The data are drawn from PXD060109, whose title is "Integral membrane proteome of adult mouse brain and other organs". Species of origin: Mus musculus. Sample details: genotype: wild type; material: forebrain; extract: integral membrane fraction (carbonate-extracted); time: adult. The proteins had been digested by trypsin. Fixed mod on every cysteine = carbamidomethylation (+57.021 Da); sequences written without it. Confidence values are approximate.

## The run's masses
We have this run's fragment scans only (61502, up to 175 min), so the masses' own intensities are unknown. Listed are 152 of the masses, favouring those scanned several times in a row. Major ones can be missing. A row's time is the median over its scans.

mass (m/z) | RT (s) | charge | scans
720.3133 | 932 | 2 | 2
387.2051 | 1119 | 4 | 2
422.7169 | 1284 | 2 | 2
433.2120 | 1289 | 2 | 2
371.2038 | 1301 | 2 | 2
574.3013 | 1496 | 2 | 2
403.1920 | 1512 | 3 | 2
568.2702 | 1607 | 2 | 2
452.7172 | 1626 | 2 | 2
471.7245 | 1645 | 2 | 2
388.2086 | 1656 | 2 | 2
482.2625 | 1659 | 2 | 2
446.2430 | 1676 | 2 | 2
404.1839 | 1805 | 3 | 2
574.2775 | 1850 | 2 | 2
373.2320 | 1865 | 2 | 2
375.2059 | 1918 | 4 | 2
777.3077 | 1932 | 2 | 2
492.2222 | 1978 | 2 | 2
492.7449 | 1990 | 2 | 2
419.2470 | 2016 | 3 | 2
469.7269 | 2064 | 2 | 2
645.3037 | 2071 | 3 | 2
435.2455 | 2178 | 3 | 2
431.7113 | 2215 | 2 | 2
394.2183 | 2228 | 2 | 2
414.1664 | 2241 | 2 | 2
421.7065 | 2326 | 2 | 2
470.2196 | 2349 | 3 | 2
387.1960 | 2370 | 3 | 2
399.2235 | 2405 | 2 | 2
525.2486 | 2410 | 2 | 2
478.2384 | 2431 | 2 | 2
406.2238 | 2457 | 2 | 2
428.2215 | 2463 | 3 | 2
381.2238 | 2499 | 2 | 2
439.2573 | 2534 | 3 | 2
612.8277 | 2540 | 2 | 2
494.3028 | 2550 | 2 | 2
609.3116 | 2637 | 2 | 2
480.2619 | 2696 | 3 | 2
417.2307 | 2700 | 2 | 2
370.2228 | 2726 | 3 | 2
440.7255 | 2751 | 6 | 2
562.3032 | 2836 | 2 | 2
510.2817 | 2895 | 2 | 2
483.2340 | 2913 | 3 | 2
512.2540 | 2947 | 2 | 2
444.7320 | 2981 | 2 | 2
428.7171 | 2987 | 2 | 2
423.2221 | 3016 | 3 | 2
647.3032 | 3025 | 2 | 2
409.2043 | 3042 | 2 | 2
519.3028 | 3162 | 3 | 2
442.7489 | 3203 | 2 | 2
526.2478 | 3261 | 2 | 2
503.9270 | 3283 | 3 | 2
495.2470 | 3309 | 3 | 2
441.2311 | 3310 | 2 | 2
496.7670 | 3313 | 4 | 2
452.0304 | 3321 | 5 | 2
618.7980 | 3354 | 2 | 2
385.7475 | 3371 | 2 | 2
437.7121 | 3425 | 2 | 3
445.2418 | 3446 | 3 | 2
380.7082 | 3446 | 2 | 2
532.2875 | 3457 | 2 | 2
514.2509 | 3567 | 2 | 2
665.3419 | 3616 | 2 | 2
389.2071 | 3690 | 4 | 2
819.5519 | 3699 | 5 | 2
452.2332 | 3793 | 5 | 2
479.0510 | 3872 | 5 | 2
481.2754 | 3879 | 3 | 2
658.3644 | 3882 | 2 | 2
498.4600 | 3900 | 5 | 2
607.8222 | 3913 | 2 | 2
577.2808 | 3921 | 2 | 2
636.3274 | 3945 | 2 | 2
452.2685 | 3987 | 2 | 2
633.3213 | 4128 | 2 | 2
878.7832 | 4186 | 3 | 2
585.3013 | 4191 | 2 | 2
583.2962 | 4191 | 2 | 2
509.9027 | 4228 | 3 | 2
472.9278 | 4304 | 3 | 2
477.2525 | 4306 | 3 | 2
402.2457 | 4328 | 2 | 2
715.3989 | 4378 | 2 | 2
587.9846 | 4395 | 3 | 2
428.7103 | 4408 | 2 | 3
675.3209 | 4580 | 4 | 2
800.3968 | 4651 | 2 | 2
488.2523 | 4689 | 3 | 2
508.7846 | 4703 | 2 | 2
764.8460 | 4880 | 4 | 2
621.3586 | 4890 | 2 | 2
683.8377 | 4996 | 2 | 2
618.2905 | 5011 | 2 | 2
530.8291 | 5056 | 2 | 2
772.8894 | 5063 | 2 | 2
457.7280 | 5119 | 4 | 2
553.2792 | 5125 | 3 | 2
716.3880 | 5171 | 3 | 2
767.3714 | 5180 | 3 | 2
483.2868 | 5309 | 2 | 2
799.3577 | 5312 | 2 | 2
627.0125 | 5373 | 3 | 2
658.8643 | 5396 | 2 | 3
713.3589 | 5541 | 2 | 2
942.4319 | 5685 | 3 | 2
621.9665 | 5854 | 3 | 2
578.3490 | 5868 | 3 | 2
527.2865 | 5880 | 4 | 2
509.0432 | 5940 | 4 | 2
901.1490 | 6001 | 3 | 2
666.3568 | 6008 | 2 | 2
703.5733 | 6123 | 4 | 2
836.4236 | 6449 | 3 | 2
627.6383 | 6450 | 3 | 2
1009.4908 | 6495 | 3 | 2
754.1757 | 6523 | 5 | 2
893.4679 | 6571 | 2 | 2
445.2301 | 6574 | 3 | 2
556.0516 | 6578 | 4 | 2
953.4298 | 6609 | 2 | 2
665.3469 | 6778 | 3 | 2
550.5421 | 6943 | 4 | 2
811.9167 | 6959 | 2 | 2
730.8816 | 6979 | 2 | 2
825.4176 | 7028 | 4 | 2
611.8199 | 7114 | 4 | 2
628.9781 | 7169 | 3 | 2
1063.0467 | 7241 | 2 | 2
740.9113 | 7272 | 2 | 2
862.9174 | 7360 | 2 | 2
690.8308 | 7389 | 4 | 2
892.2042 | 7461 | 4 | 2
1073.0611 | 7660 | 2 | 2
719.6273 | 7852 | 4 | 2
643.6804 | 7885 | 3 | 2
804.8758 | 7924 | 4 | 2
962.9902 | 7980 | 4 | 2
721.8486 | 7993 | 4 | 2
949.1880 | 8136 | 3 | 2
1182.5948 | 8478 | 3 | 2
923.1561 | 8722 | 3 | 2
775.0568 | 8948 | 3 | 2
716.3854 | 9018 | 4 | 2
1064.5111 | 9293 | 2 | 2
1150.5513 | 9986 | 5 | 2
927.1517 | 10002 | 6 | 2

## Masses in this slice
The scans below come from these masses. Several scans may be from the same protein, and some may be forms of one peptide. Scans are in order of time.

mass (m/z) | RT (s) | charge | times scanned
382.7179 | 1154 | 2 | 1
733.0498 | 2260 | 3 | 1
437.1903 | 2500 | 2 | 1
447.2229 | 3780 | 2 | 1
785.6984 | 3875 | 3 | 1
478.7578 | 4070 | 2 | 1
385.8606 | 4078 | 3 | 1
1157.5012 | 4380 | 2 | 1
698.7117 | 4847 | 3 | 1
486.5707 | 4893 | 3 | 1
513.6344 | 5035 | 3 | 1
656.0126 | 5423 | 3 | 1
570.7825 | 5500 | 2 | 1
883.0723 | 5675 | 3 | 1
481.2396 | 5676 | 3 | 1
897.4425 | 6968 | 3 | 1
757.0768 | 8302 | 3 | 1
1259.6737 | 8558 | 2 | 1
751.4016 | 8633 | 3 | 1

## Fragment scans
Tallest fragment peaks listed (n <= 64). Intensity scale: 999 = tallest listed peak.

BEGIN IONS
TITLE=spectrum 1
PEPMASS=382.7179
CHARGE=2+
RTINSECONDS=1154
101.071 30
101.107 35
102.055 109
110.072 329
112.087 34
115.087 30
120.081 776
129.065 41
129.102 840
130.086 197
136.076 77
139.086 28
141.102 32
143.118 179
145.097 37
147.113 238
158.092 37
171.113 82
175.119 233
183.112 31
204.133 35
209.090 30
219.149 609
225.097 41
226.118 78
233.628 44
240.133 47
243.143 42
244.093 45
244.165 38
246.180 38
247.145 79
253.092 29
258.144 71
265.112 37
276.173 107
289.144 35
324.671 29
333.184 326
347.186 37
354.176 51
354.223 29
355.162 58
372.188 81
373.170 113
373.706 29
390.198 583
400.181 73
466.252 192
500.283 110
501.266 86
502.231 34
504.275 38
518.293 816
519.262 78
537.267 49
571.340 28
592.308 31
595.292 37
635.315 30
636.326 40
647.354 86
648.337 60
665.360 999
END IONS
Possible peptides: {"FVGLSGGK": "long shot", "VFGLSGGK": "long shot"}
These differ by one swap of neighbours.
From: DET1 partner of COP1 E3 ubiquitin ligase (Det1, D3YXC0), if the peptide is right
Peak annotations under the best match:
  129.102 y1-18
  518.293 y6
  120.081 F immonium
  219.149 a2
  147.113 y1
  130.086 y1-17
  500.283 y6-18
  276.173 a3
  501.266 y6-17
  247.145 b2
  258.144 int. GLS
  240.133 int. GLS-18
  243.143 y3-18
  504.275 b5
  204.133 y2
  101.107 K immonium
  373.706 p-18^2+

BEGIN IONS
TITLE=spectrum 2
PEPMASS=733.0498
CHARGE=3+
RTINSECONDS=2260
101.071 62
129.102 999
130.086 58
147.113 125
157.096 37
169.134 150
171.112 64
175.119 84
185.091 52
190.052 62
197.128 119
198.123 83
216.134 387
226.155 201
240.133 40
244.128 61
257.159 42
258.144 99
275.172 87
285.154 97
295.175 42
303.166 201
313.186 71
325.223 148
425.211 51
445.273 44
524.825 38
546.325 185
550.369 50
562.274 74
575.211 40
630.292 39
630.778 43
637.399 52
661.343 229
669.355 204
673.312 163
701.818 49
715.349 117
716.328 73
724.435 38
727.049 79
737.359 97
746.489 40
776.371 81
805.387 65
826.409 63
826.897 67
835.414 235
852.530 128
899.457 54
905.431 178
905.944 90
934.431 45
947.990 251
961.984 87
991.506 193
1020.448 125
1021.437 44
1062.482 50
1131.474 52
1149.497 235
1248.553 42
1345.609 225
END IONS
Possible peptides: {"SKSPKPVKPVEDEDDTGLQK": "near certain"}
From: Protocadherin 1 (Pcdh1, F7BJK1)
Peak annotations:
  129.102 y1-18
  216.134 b2
  947.990 y17^2+
  835.414 y15^2+
  1149.497 y10
  661.343 y6
  1345.609 y12
  226.155 int. PK
  303.166 b3
  991.506 y18^2+
  546.325 y5
  905.431 y8
  673.312 y12^2+
  169.134 int. PV-28
  325.223 int. KPV
  852.530 b8
  1020.448 y9
  147.113 y1
  197.128 int. PV
  258.144 y2-17
  737.359 y13^2+
  285.154 b3-18
  961.984 b18^2+
  275.172 y2
  198.123 b2-18
  776.371 y7
  727.049 p-18^3+
  313.186 b6^2+
  826.897 y15-17^2+
  171.112 int. GL
  826.409 b15^2+
  101.071 Q immonium
  130.086 y1-17
  899.457 y16^2+
  185.091 int. SP
  1131.474 y10-18
  550.369 int. PKPVK
  445.273 y4
  1248.553 y11
  257.159 y2-18
  724.435 b7
  524.825 b10^2+
  157.096 int. SP-28

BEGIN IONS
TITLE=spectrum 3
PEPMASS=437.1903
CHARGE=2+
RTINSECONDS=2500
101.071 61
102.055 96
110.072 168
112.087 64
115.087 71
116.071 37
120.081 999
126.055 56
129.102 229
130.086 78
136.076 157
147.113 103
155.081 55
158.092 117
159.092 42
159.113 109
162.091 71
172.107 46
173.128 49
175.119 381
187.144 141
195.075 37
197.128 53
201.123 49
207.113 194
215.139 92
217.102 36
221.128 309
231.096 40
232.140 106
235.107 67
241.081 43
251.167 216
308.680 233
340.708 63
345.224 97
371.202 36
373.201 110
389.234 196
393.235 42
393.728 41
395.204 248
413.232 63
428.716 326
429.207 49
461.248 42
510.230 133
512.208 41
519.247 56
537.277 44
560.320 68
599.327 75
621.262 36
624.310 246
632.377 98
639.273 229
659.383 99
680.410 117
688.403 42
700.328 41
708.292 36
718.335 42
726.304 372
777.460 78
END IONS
Possible peptides: {"FSEDGYR": "near certain"}
From: Frizzled-2 (Fzd2, Q9JIP6)
Peak annotations:
  120.081 F immonium
  175.119 y1
  726.304 y6
  395.204 y3
  639.273 y5
  207.113 a2
  136.076 Y immonium
  510.230 y4
  158.092 y1-17
  102.055 E immonium
  235.107 b2
  112.087 R-17 immonium
  708.292 y6-18
  621.262 y5-18

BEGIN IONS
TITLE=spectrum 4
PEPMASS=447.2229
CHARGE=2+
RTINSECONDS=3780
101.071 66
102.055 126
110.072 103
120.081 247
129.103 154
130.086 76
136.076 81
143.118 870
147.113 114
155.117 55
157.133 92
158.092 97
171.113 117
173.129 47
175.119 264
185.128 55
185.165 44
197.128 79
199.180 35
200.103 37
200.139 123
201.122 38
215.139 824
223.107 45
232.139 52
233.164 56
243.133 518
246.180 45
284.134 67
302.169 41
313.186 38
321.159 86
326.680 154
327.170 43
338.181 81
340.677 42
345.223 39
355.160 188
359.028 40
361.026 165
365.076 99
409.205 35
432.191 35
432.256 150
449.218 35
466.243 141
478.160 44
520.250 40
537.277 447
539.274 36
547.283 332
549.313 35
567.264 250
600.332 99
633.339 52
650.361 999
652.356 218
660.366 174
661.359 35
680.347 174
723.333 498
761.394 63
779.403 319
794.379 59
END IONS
Possible peptides: unidentified

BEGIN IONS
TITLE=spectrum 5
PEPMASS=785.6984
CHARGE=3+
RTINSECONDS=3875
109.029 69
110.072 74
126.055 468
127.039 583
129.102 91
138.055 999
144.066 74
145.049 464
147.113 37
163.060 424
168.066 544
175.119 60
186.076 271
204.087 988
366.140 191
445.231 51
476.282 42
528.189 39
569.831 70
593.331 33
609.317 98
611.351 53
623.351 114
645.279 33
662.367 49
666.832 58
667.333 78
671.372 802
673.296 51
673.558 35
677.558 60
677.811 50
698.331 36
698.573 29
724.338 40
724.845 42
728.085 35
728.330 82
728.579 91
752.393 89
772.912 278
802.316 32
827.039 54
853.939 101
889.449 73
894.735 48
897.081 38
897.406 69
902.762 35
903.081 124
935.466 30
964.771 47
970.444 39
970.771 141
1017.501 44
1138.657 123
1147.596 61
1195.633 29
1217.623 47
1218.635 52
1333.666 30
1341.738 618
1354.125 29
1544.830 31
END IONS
Possible peptides: {"KGQHPEAPLCVDDKCSVDGSR": "toss-up"}
From: Glucose-fructose oxidoreductase domain-containing protein 2 (Gfod2, D3Z3T3), if the peptide is right
Peak annotations:
  609.317 b11^2+
  667.333 b12^2+ 13C
  110.072 H immonium
  175.119 y1
  666.832 b12^2+
  1218.635 b11 13C
  1217.623 b11
  724.845 b13^2+ 13C
  724.338 b13^2+

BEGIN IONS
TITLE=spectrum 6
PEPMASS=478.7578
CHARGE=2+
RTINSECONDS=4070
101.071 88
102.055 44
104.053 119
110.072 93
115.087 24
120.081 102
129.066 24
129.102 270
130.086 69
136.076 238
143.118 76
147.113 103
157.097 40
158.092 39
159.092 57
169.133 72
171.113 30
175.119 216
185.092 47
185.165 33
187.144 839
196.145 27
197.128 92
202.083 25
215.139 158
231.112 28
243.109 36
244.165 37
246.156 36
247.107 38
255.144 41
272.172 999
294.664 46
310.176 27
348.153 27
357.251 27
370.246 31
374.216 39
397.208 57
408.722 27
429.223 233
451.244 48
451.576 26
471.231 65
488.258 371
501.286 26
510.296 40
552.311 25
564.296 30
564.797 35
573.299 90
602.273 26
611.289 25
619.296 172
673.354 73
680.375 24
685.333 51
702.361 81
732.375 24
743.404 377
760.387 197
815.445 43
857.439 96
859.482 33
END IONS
Possible peptides: {"VPSYLSYK": "near certain"}
From: Frizzled-2 (Fzd2, Q9JIP6)
Peak annotations:
  129.102 y1-18
  136.076 Y immonium
  429.223 y7^2+
  760.387 y6
  147.113 y1
  857.439 y7
  197.128 b2
  673.354 y5
  169.133 a2
  130.086 y1-17
  397.208 y3
  510.296 y4
  310.176 y2
Probably co-isolated: KIQMSNLMNQAR (3+), giving y1 175.119, y2 246.156, b3 370.246, y3 374.216, y4 488.258, b4 501.286, y5 619.296, b6 702.361, b7 815.445

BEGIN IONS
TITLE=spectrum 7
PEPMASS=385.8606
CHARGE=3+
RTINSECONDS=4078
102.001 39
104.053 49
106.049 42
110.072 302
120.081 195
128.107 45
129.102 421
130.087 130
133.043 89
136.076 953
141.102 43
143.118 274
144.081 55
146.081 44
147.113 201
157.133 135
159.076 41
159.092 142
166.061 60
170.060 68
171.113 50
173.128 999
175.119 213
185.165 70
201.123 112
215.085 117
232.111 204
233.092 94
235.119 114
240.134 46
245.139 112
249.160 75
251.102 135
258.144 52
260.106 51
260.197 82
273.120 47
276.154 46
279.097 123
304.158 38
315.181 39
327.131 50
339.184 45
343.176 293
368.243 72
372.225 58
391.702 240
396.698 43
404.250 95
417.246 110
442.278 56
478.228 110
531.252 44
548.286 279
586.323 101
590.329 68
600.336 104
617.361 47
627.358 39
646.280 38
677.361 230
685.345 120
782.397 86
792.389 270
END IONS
Possible peptides: {"SLYDSWKEK": "near certain"}
From: Glutamate carboxypeptidase 2 (Folh1, O35409)
Peak annotations:
  173.128 a2
  136.076 Y immonium
  129.102 y1-18
  792.389 y6
  677.361 y5
  147.113 y1
  159.092 W immonium
  130.087 y1-17
  201.123 b2
  478.228 y7^2+
  404.250 y3
  590.329 y4
  258.144 y2-18
  276.154 y2
  339.184 y5^2+
  531.252 int. SWKE
  396.698 y6^2+

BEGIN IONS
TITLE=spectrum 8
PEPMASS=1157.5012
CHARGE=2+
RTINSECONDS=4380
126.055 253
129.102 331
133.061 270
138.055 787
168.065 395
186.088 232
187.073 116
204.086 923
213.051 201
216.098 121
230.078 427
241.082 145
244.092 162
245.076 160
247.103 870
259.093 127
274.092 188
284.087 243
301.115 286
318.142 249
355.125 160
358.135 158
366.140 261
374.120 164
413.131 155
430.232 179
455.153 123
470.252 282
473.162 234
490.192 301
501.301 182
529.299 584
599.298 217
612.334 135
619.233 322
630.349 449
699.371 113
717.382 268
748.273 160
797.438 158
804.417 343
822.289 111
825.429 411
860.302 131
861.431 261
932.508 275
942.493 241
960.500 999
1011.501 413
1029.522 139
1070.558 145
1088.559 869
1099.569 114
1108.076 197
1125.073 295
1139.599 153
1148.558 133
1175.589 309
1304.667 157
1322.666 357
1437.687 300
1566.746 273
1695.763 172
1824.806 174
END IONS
Possible peptides: {"KVSDVTSSGVQSFDEEEGDANN": "near certain"}
From: Protein FAM131B (Fam131b, Q3TY60)
Peak annotations:
  960.500 b10
  247.103 y2
  1088.559 b11
  529.299 b5
  630.349 b6
  230.078 y2-17
  1322.666 b13
  804.417 b8
  619.233 y6
  1175.589 b12
  490.192 y5
  1437.687 b14
  301.115 y3-17
  932.508 a10
  1566.746 b15
  133.061 y1
  717.382 b7
  861.431 b9
  318.142 y3
  942.493 b10-18
  473.162 y5-17
  186.088 int. AN
  501.301 a5
  430.232 b4
  1824.806 b17
  1695.763 b16
  374.120 int. DEE
  244.092 int. GDA
  748.273 y7
  245.076 int. DE
  358.135 int. GDAN
  1304.667 b13-18
  1070.558 b11-18
  241.082 int. EE-18
  612.334 b6-18
  860.302 y8-17
  259.093 int. EE
  216.098 int. QS
  187.073 int. EG
  699.371 b7-18

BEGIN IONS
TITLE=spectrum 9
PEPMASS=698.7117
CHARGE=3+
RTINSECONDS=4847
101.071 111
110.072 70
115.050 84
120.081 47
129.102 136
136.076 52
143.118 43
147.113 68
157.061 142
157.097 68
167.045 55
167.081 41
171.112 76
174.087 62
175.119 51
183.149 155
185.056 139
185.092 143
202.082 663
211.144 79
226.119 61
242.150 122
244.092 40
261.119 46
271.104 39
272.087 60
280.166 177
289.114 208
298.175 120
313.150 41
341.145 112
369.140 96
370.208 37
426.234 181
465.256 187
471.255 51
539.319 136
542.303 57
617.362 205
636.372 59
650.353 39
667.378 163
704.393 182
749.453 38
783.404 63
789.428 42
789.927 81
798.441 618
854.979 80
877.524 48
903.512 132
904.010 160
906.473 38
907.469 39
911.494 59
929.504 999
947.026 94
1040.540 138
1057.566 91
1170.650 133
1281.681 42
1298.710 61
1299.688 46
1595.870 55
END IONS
Possible peptides: {"SNSPLPSIQLQPQSPSASKK": "near certain"}
From: Protocadherin 1 (Pcdh1, F7BJK1)
Peak annotations:
  929.504 y9
  202.082 b2
  798.441 y15^2+
  289.114 b3
  617.362 y6
  465.256 y9^2+
  704.393 y7
  426.234 int. PSIQ
  280.166 int. SPL-18
  667.378 int. PSIQLQ
  904.010 y17^2+ 13C
  183.149 int. PL-28
  185.092 int. SP
  185.056 b2-17
  1040.540 y10-17
  539.319 int. PSIQL
  129.102 y1-18
  1170.650 y11
  903.512 y17^2+
  242.150 int. IQ
  298.175 int. SPL
  101.071 Q immonium
  369.140 b4-17
  947.026 y18^2+
  1057.566 y10
  789.927 y15-17^2+
  854.979 y16^2+
  211.144 int. PL
  157.097 int. SP-28
  147.113 y1
  174.087 a2
  1298.710 y12
  226.119 int. QP
  272.087 b3-17
  636.372 int. PLPSIQ
  911.494 y9-18
  1595.870 y15
  471.255 int. PSASK
  261.119 a3
  1281.681 y12-17
  167.081 int. SP-18
  313.150 int. PQS
  271.104 b3-18
  907.469 b9-18 13C
  906.473 b9-18
  370.208 int. QLQ

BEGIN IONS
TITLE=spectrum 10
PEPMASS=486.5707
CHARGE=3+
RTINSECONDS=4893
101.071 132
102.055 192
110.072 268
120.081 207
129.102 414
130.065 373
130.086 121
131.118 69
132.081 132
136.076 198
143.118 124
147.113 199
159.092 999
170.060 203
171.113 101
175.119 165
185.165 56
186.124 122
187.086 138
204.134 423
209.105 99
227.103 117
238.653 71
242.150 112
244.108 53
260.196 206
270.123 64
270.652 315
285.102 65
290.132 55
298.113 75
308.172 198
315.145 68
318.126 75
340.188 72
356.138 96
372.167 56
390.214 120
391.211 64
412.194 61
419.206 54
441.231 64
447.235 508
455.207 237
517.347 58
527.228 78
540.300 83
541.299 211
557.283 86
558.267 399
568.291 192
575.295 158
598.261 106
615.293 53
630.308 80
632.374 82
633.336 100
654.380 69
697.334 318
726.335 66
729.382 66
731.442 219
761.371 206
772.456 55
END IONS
Possible peptides: {"VAHM[+15.9949]IEWQGWGK": "near certain"}
From: Protein FAM131B (Fam131b, Q3TY60)
Peak annotations:
  159.092 W immonium
  447.235 y4
  204.134 y2
  129.102 y1-18
  558.267 y5-17
  697.334 b6
  110.072 H immonium
  455.207 b4
  761.371 y6
  147.113 y1
  308.172 b3
  568.291 b5
  102.055 E immonium
  575.295 y5
  101.071 Q immonium
  143.118 a2
  186.124 y2-18
  130.086 y1-17
  390.214 y3
  171.113 b2
  633.336 b6-64
  209.105 int. AH
  356.138 int. AHM[+15.9949]
  540.300 a5
  527.228 int. HM[+15.9949]IE
  315.145 int. WQ
  285.102 int. HM[+15.9949]
  391.211 b4-64
  372.167 int. WQG
  244.108 int. GW

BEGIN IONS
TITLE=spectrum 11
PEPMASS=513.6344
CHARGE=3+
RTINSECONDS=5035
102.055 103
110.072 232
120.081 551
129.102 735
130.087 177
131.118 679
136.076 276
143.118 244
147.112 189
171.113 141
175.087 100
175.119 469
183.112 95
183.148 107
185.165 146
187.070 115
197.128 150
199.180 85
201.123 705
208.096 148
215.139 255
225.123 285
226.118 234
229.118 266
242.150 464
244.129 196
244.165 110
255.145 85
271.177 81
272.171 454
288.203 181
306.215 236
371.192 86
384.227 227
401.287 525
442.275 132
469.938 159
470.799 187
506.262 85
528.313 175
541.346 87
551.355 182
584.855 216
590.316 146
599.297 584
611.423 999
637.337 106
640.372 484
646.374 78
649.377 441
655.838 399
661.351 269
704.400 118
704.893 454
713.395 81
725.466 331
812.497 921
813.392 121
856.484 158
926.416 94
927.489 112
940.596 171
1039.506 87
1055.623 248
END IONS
Possible peptides: {"LQELDKSNPILLR": "near certain"}
From: Glutamate carboxypeptidase 2 (Folh1, O35409)
Peak annotations:
  611.423 y5
  812.497 y7
  201.123 int. LD-28
  599.297 b5
  401.287 y3
  640.372 y11-18^2+
  175.119 y1
  242.150 b2
  704.893 y12-17^2+
  649.377 y11^2+
  725.466 y6
  225.123 b2-17
  229.118 int. LD
  1055.623 y9
  306.215 y5^2+
  584.855 y10^2+
  244.129 int. DK
  470.799 y8^2+
  288.203 y2
  528.313 y9^2+
  940.596 y8
  704.400 y12-18^2+
  102.055 E immonium
  371.192 b3
  271.177 y2-17

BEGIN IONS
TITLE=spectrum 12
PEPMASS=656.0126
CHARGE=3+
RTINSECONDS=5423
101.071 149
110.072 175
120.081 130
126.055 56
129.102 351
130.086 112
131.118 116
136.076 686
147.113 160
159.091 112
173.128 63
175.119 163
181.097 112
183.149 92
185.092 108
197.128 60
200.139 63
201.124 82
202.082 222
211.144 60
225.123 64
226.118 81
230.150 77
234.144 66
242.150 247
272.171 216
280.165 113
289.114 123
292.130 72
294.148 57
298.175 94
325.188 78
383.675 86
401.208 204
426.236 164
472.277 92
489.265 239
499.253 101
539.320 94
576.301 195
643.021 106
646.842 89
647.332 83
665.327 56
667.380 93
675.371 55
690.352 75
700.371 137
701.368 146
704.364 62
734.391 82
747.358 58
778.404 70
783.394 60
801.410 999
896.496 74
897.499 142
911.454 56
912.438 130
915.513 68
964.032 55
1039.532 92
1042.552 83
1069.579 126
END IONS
Compared with scan 9, this peptide measures about 128.10 Da lighter. The peaks in common include that scan's b2, b3 and y1. Shifted by that mass, divided by the ion's charge: that scan's y6 to 489.265 (y5 here), y7 to 576.301 (y6 here), y9 to 801.410 (y8 here), y9^2+ to 401.208 (y8^2+ here), y11 to 1042.552 (y10 here).
Possible peptides: {"SNSPLPSIQLQPQSPSASK": "near certain"}
From: Protocadherin 1 (Pcdh1, F7BJK1)
Peak annotations:
  801.410 y8
  129.102 y1-18
  489.265 y5
  202.082 b2
  401.208 y8^2+
  576.301 y6
  426.236 int. PSIQ
  147.113 y1
  101.071 Q immonium
  912.438 y9-17
  289.114 b3
  280.165 int. SPL-18
  130.086 y1-17
  499.253 b5
  298.175 int. SPL
  539.320 int. PSIQL
  667.380 int. PSIQLQ
  1042.552 y10
  734.391 y14^2+
  778.404 b8-18
  234.144 y2
  704.364 y7
  783.394 y8-18
  911.454 y9-18
  665.327 b7-18

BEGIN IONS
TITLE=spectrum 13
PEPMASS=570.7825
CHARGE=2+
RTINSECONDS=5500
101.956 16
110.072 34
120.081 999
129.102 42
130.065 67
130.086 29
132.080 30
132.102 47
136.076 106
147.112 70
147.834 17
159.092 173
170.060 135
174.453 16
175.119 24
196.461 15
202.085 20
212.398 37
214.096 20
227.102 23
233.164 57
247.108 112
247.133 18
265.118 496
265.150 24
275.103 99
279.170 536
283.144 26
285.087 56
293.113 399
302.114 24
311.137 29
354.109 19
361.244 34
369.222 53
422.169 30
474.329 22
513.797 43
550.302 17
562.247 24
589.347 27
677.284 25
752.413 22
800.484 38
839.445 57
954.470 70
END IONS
Possible peptides: {"WDSYDLTIK": "very likely"}
From: Protocadherin 1 (Pcdh1, F7BJK1)
Peak annotations:
  159.092 W immonium
  136.076 Y immonium
  147.112 y1
  954.470 y8
  839.445 y7
  129.102 y1-18
  361.244 y3
  130.086 y1-17
  589.347 y5
  302.114 b2
  752.413 y6
  474.329 y4

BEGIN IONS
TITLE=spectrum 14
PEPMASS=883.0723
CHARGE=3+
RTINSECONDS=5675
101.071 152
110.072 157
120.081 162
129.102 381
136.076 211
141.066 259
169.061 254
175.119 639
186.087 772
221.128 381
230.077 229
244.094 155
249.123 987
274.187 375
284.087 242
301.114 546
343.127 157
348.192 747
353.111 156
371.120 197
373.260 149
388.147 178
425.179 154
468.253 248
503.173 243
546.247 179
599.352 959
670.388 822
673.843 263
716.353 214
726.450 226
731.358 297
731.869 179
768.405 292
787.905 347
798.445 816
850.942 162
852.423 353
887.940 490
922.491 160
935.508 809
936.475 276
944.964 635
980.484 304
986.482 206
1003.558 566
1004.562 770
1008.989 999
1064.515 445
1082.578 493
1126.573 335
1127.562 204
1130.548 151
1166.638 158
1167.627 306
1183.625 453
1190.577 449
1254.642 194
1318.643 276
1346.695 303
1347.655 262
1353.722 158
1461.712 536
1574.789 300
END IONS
Possible peptides: {"ANDSDQGANAEIDYTFHQAPEVVR": "near certain"}
From: Protocadherin 1 (Pcdh1, F7BJK1)
Peak annotations:
  1008.989 y18^2+
  249.123 int. TF
  599.352 y5
  670.388 y6
  798.445 y7
  935.508 y8
  186.087 b2
  175.119 y1
  944.964 y16^2+
  301.114 b3
  1461.712 y12
  1082.578 y9
  887.940 y15^2+
  1183.625 y10
  1064.515 y19-17^2+
  221.128 int. TF-28
  274.187 y2
  852.423 y14^2+
  787.905 y13^2+
  980.484 y17^2+
  1346.695 y11
  1574.789 y13
  731.358 y12^2+
  673.843 y11^2+
  169.061 b2-17
  468.253 y8^2+
  503.173 b5
  284.087 b3-17
  230.077 int. ND
  136.076 Y immonium
  371.120 b4-17
  388.147 b4
  120.081 F immonium
  110.072 H immonium
  244.094 int. DQ
  101.071 Q immonium
  1130.548 y20^2+
  373.260 y3

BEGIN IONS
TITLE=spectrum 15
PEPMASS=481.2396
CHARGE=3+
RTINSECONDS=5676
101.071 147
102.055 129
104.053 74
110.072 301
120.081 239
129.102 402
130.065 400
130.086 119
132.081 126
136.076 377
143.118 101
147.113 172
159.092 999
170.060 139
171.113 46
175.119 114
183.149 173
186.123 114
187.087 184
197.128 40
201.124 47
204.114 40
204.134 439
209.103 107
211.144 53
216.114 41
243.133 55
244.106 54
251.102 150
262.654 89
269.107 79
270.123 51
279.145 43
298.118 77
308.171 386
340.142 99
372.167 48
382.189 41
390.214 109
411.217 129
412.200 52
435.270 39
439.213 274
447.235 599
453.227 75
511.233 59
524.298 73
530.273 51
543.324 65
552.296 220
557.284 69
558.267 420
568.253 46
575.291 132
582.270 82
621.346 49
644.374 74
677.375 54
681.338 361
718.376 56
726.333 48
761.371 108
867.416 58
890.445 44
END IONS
Against scan 10, the neutral mass is about 15.99 Da lighter. Shared peaks include scan 10's b2, b3, y1, y2, y3, y4, y5 and y6. Shifted by that mass: scan 10's b4 to 439.213, b5 to 552.296, b6 to 681.338.
Possible peptides: {"VAHMIEWQGWGK": "near certain"}
From: Protein FAM131B (Fam131b, Q3TY60)
Peak annotations:
  159.092 W immonium
  447.235 y4
  204.134 y2
  558.267 y5-17
  129.102 y1-18
  308.171 b3
  681.338 b6
  110.072 H immonium
  439.213 b4
  552.296 b5
  147.113 y1
  101.071 Q immonium
  575.291 y5
  411.217 a4
  102.055 E immonium
  130.086 y1-17
  186.123 y2-18
  390.214 y3
  761.371 y6
  209.103 int. AH
  143.118 a2
  340.142 int. AHM
  269.107 int. HM
  453.227 int. AHMI
  104.053 M immonium
  524.298 a5
  511.233 int. HMIE
  867.416 b7
  243.133 int. IE
  244.106 int. GW
  372.167 int. WQG
  171.113 b2
  216.114 int. GW-28
  382.189 int. HMI

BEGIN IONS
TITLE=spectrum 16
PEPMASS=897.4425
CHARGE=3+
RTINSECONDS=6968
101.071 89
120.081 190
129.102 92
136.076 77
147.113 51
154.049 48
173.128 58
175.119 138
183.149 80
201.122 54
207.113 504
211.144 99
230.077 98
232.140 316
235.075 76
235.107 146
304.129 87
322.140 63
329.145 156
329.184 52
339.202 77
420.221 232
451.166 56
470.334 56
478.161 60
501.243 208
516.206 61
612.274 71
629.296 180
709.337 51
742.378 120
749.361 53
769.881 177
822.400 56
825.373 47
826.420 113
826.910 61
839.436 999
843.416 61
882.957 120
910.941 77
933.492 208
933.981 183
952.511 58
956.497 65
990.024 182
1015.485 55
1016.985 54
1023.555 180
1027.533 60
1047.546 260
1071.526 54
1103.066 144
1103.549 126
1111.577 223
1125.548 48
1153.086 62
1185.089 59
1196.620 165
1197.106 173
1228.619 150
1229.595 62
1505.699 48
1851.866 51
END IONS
Possible peptides: {"SFSM[+15.9949]QDLTLIRDEDALPLQGPDGR": "near certain"}
From: Receptor expression-enhancing protein 2 (Reep2, Q8VCD6)
Peak annotations:
  839.436 y8
  207.113 a2
  232.140 y2
  1047.546 y19^2+
  420.221 y8^2+
  1111.577 y20^2+
  501.243 y5
  933.492 y17^2+
  120.081 F immonium
  990.024 y18^2+
  1023.555 y10
  629.296 y6
  769.881 y14^2+
  1228.619 y22^2+
  235.107 b2
  1103.066 y20-17^2+
  175.119 y1
  882.957 y16^2+
  742.378 y7
  826.420 y15^2+
  211.144 int. LP
  101.071 Q immonium
  304.129 b3-18
  183.149 int. LP-28
  339.202 int. PLQ
  235.075 int. SM[+15.9949]
  612.274 y6-17
  322.140 b3
  1153.086 y21-64^2+
  516.206 int. RDED
  478.161 int. SM[+15.9949]QD
  1185.089 y21^2+
  952.511 y9
  822.400 y8-17
  451.166 b4-18
  1851.866 b16
  825.373 b14-18^2+

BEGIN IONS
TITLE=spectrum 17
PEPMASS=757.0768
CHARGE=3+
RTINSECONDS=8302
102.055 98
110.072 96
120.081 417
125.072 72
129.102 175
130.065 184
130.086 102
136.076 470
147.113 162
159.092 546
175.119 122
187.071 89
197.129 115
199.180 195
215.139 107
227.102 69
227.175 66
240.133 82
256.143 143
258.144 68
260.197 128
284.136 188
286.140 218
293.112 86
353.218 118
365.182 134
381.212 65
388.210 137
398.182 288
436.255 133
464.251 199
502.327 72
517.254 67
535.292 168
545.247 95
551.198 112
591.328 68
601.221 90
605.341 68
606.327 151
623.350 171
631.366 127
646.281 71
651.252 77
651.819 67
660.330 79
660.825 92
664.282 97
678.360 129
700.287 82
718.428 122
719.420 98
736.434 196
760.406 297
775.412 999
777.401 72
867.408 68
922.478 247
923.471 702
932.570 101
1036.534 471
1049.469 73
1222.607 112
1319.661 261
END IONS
Possible peptides: {"QPVGVAAIITPWNFPSAMITR": "near certain"}
From: Succinate-semialdehyde dehydrogenase, mitochondrial (Aldh5a1, Q8BWF0)
Peak annotations:
  775.412 y7
  159.092 W immonium
  1036.534 y9
  120.081 F immonium
  398.182 int. PWN
  1319.661 y11
  922.478 y8
  464.251 b5-17
  736.434 b8
  199.180 int. II-28
  623.350 b7
  535.292 b6-17
  606.327 b7-17
  388.210 y7^2+
  365.182 b4-17
  678.360 y6
  175.119 y1
  718.428 b8-18
  353.218 int. PVGV
  197.129 int. PV
  1222.607 y10
  215.139 int. IT
  545.247 int. PWNF
  660.330 y11^2+
  591.328 y5
  605.341 b7-18
  651.819 y11-17^2+
  227.175 int. II

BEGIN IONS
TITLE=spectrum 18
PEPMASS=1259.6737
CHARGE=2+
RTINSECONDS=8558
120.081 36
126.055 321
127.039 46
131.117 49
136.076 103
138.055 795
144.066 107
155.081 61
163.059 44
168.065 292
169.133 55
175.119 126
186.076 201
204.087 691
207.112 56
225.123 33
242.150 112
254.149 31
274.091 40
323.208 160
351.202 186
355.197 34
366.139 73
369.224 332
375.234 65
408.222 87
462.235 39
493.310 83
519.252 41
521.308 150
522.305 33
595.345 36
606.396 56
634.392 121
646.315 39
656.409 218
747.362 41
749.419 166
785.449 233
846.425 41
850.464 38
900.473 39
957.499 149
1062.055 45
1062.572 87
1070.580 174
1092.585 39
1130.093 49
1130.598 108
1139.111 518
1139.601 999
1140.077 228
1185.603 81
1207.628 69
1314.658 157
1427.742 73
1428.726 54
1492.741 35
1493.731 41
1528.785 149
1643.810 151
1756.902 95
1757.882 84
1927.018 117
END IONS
Possible peptides: {"LQPGPVGLLDTIEDLGDEPALSLR": "near certain"}
From: Receptor expression-enhancing protein 2 (Reep2, Q8VCD6)
Peak annotations:
  1139.111 y22^2+
  785.449 y7
  656.409 y6
  351.202 int. PGPV
  1070.580 y10
  1314.658 y12
  1643.810 y15
  521.308 int. PGPVGL
  1528.785 y14
  957.499 y9
  175.119 y1
  1927.018 y18
  242.150 b2
  1130.598 y22-17^2+
  1756.902 y16
  408.222 int. PGPVG
  1185.603 y11
  1427.742 y13
  375.234 y3
  1130.093 y22-18^2+
  1062.055 y20^2+
  900.473 y8
  595.345 int. PVGLLD
  225.123 b2-17
  254.149 int. GPV

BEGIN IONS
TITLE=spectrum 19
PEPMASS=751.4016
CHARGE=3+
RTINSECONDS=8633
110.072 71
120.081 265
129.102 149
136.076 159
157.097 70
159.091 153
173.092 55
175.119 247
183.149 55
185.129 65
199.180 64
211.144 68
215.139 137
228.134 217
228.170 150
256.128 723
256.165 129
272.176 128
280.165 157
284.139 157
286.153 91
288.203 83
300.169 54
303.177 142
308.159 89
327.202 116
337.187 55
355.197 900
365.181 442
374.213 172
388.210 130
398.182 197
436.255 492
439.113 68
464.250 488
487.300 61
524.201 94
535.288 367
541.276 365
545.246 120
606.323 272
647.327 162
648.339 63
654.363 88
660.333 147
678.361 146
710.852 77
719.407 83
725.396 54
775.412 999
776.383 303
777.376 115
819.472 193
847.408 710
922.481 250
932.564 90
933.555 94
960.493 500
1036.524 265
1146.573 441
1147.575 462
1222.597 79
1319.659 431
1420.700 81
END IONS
Compared with scan 17, this peptide measures about 17.03 Da lighter. Shared peaks include scan 17's y6, y7, y7^2+, y8, y9, y10, y11 and y11^2+. Shifted by that mass: that scan's b7 to 606.323, b8 to 719.407.
Possible peptides: {"[-17.0265]-QPVGVAAIITPWNFPSAMITR": "near certain"}
From: Succinate-semialdehyde dehydrogenase, mitochondrial (Aldh5a1, Q8BWF0)
Peak annotations:
  775.412 y7
  256.128 int. PSA
  436.255 a5
  464.250 b5
  365.181 b4
  1319.659 y11
  535.288 b6
  606.323 b7
  120.081 F immonium
  1036.524 y9
  922.481 y8
  175.119 y1
  228.134 int. GVA
  398.182 int. PWN
  280.165 a3
  159.091 W immonium
  660.333 y11^2+
  678.361 y6
  388.210 y7^2+
  256.165 int. VGV
  327.202 int. VGVA
  308.159 b3
  719.407 b8
  1420.700 y12
  1222.597 y10
  710.852 y12^2+
  337.187 a4

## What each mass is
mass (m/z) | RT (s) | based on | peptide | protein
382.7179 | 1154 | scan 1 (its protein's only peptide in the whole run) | FVGLSGGK (only a guess) | Det1, if the peptide is right (rests on one peptide)
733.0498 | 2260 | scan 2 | SKSPKPVKPVEDEDDTGLQK | Pcdh1
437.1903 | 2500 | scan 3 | FSEDGYR | Fzd2
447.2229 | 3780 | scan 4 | unknown | -
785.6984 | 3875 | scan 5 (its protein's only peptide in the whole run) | KGQHPEAPLCVDDKCSVDGSR (uncertain) | Gfod2, if the peptide is right (rests on one peptide)
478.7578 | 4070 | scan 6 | VPSYLSYK | Fzd2
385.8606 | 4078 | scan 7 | SLYDSWKEK | Folh1
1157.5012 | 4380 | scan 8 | KVSDVTSSGVQSFDEEEGDANN | Fam131b
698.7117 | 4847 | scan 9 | SNSPLPSIQLQPQSPSASKK | Pcdh1
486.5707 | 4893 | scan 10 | VAHM[+15.9949]IEWQGWGK | Fam131b
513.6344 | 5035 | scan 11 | LQELDKSNPILLR | Folh1
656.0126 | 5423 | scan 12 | SNSPLPSIQLQPQSPSASK | Pcdh1
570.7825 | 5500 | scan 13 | WDSYDLTIK | Pcdh1
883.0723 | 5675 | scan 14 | ANDSDQGANAEIDYTFHQAPEVVR | Pcdh1
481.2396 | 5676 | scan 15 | VAHMIEWQGWGK | Fam131b
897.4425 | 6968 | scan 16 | SFSM[+15.9949]QDLTLIRDEDALPLQGPDGR | Reep2
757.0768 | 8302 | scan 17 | QPVGVAAIITPWNFPSAMITR | Aldh5a1
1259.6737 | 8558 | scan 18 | LQPGPVGLLDTIEDLGDEPALSLR | Reep2
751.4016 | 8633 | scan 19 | [-17.0265]-QPVGVAAIITPWNFPSAMITR | Aldh5a1

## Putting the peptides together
- Scans 2, 9, 12, 13 and 14: 5 peptides of Protocadherin 1 (Pcdh1, F7BJK1). These scans cover residues 82-90, 143-166, 755-774 and 810-829 of its 1077 residues.
- Scans 3 and 6: 2 peptides of Frizzled-2 (Fzd2, Q9JIP6). These scans cover residues 212-219 and 315-321 of its 570 residues.
- Scans 7 and 11: 2 peptides of Glutamate carboxypeptidase 2 (Folh1, O35409). These scans cover residues 494-502 and 652-664 of its 752 residues.
- Scans 8, 10 and 15: 2 peptides of Protein FAM131B (Fam131b, Q3TY60). These scans cover residues 82-93 and 311-332 of its 332 residues.
- Scans 16 and 18: 2 peptides of Receptor expression-enhancing protein 2 (Reep2, Q8VCD6). These scans cover residues 150-197 of its 254 residues.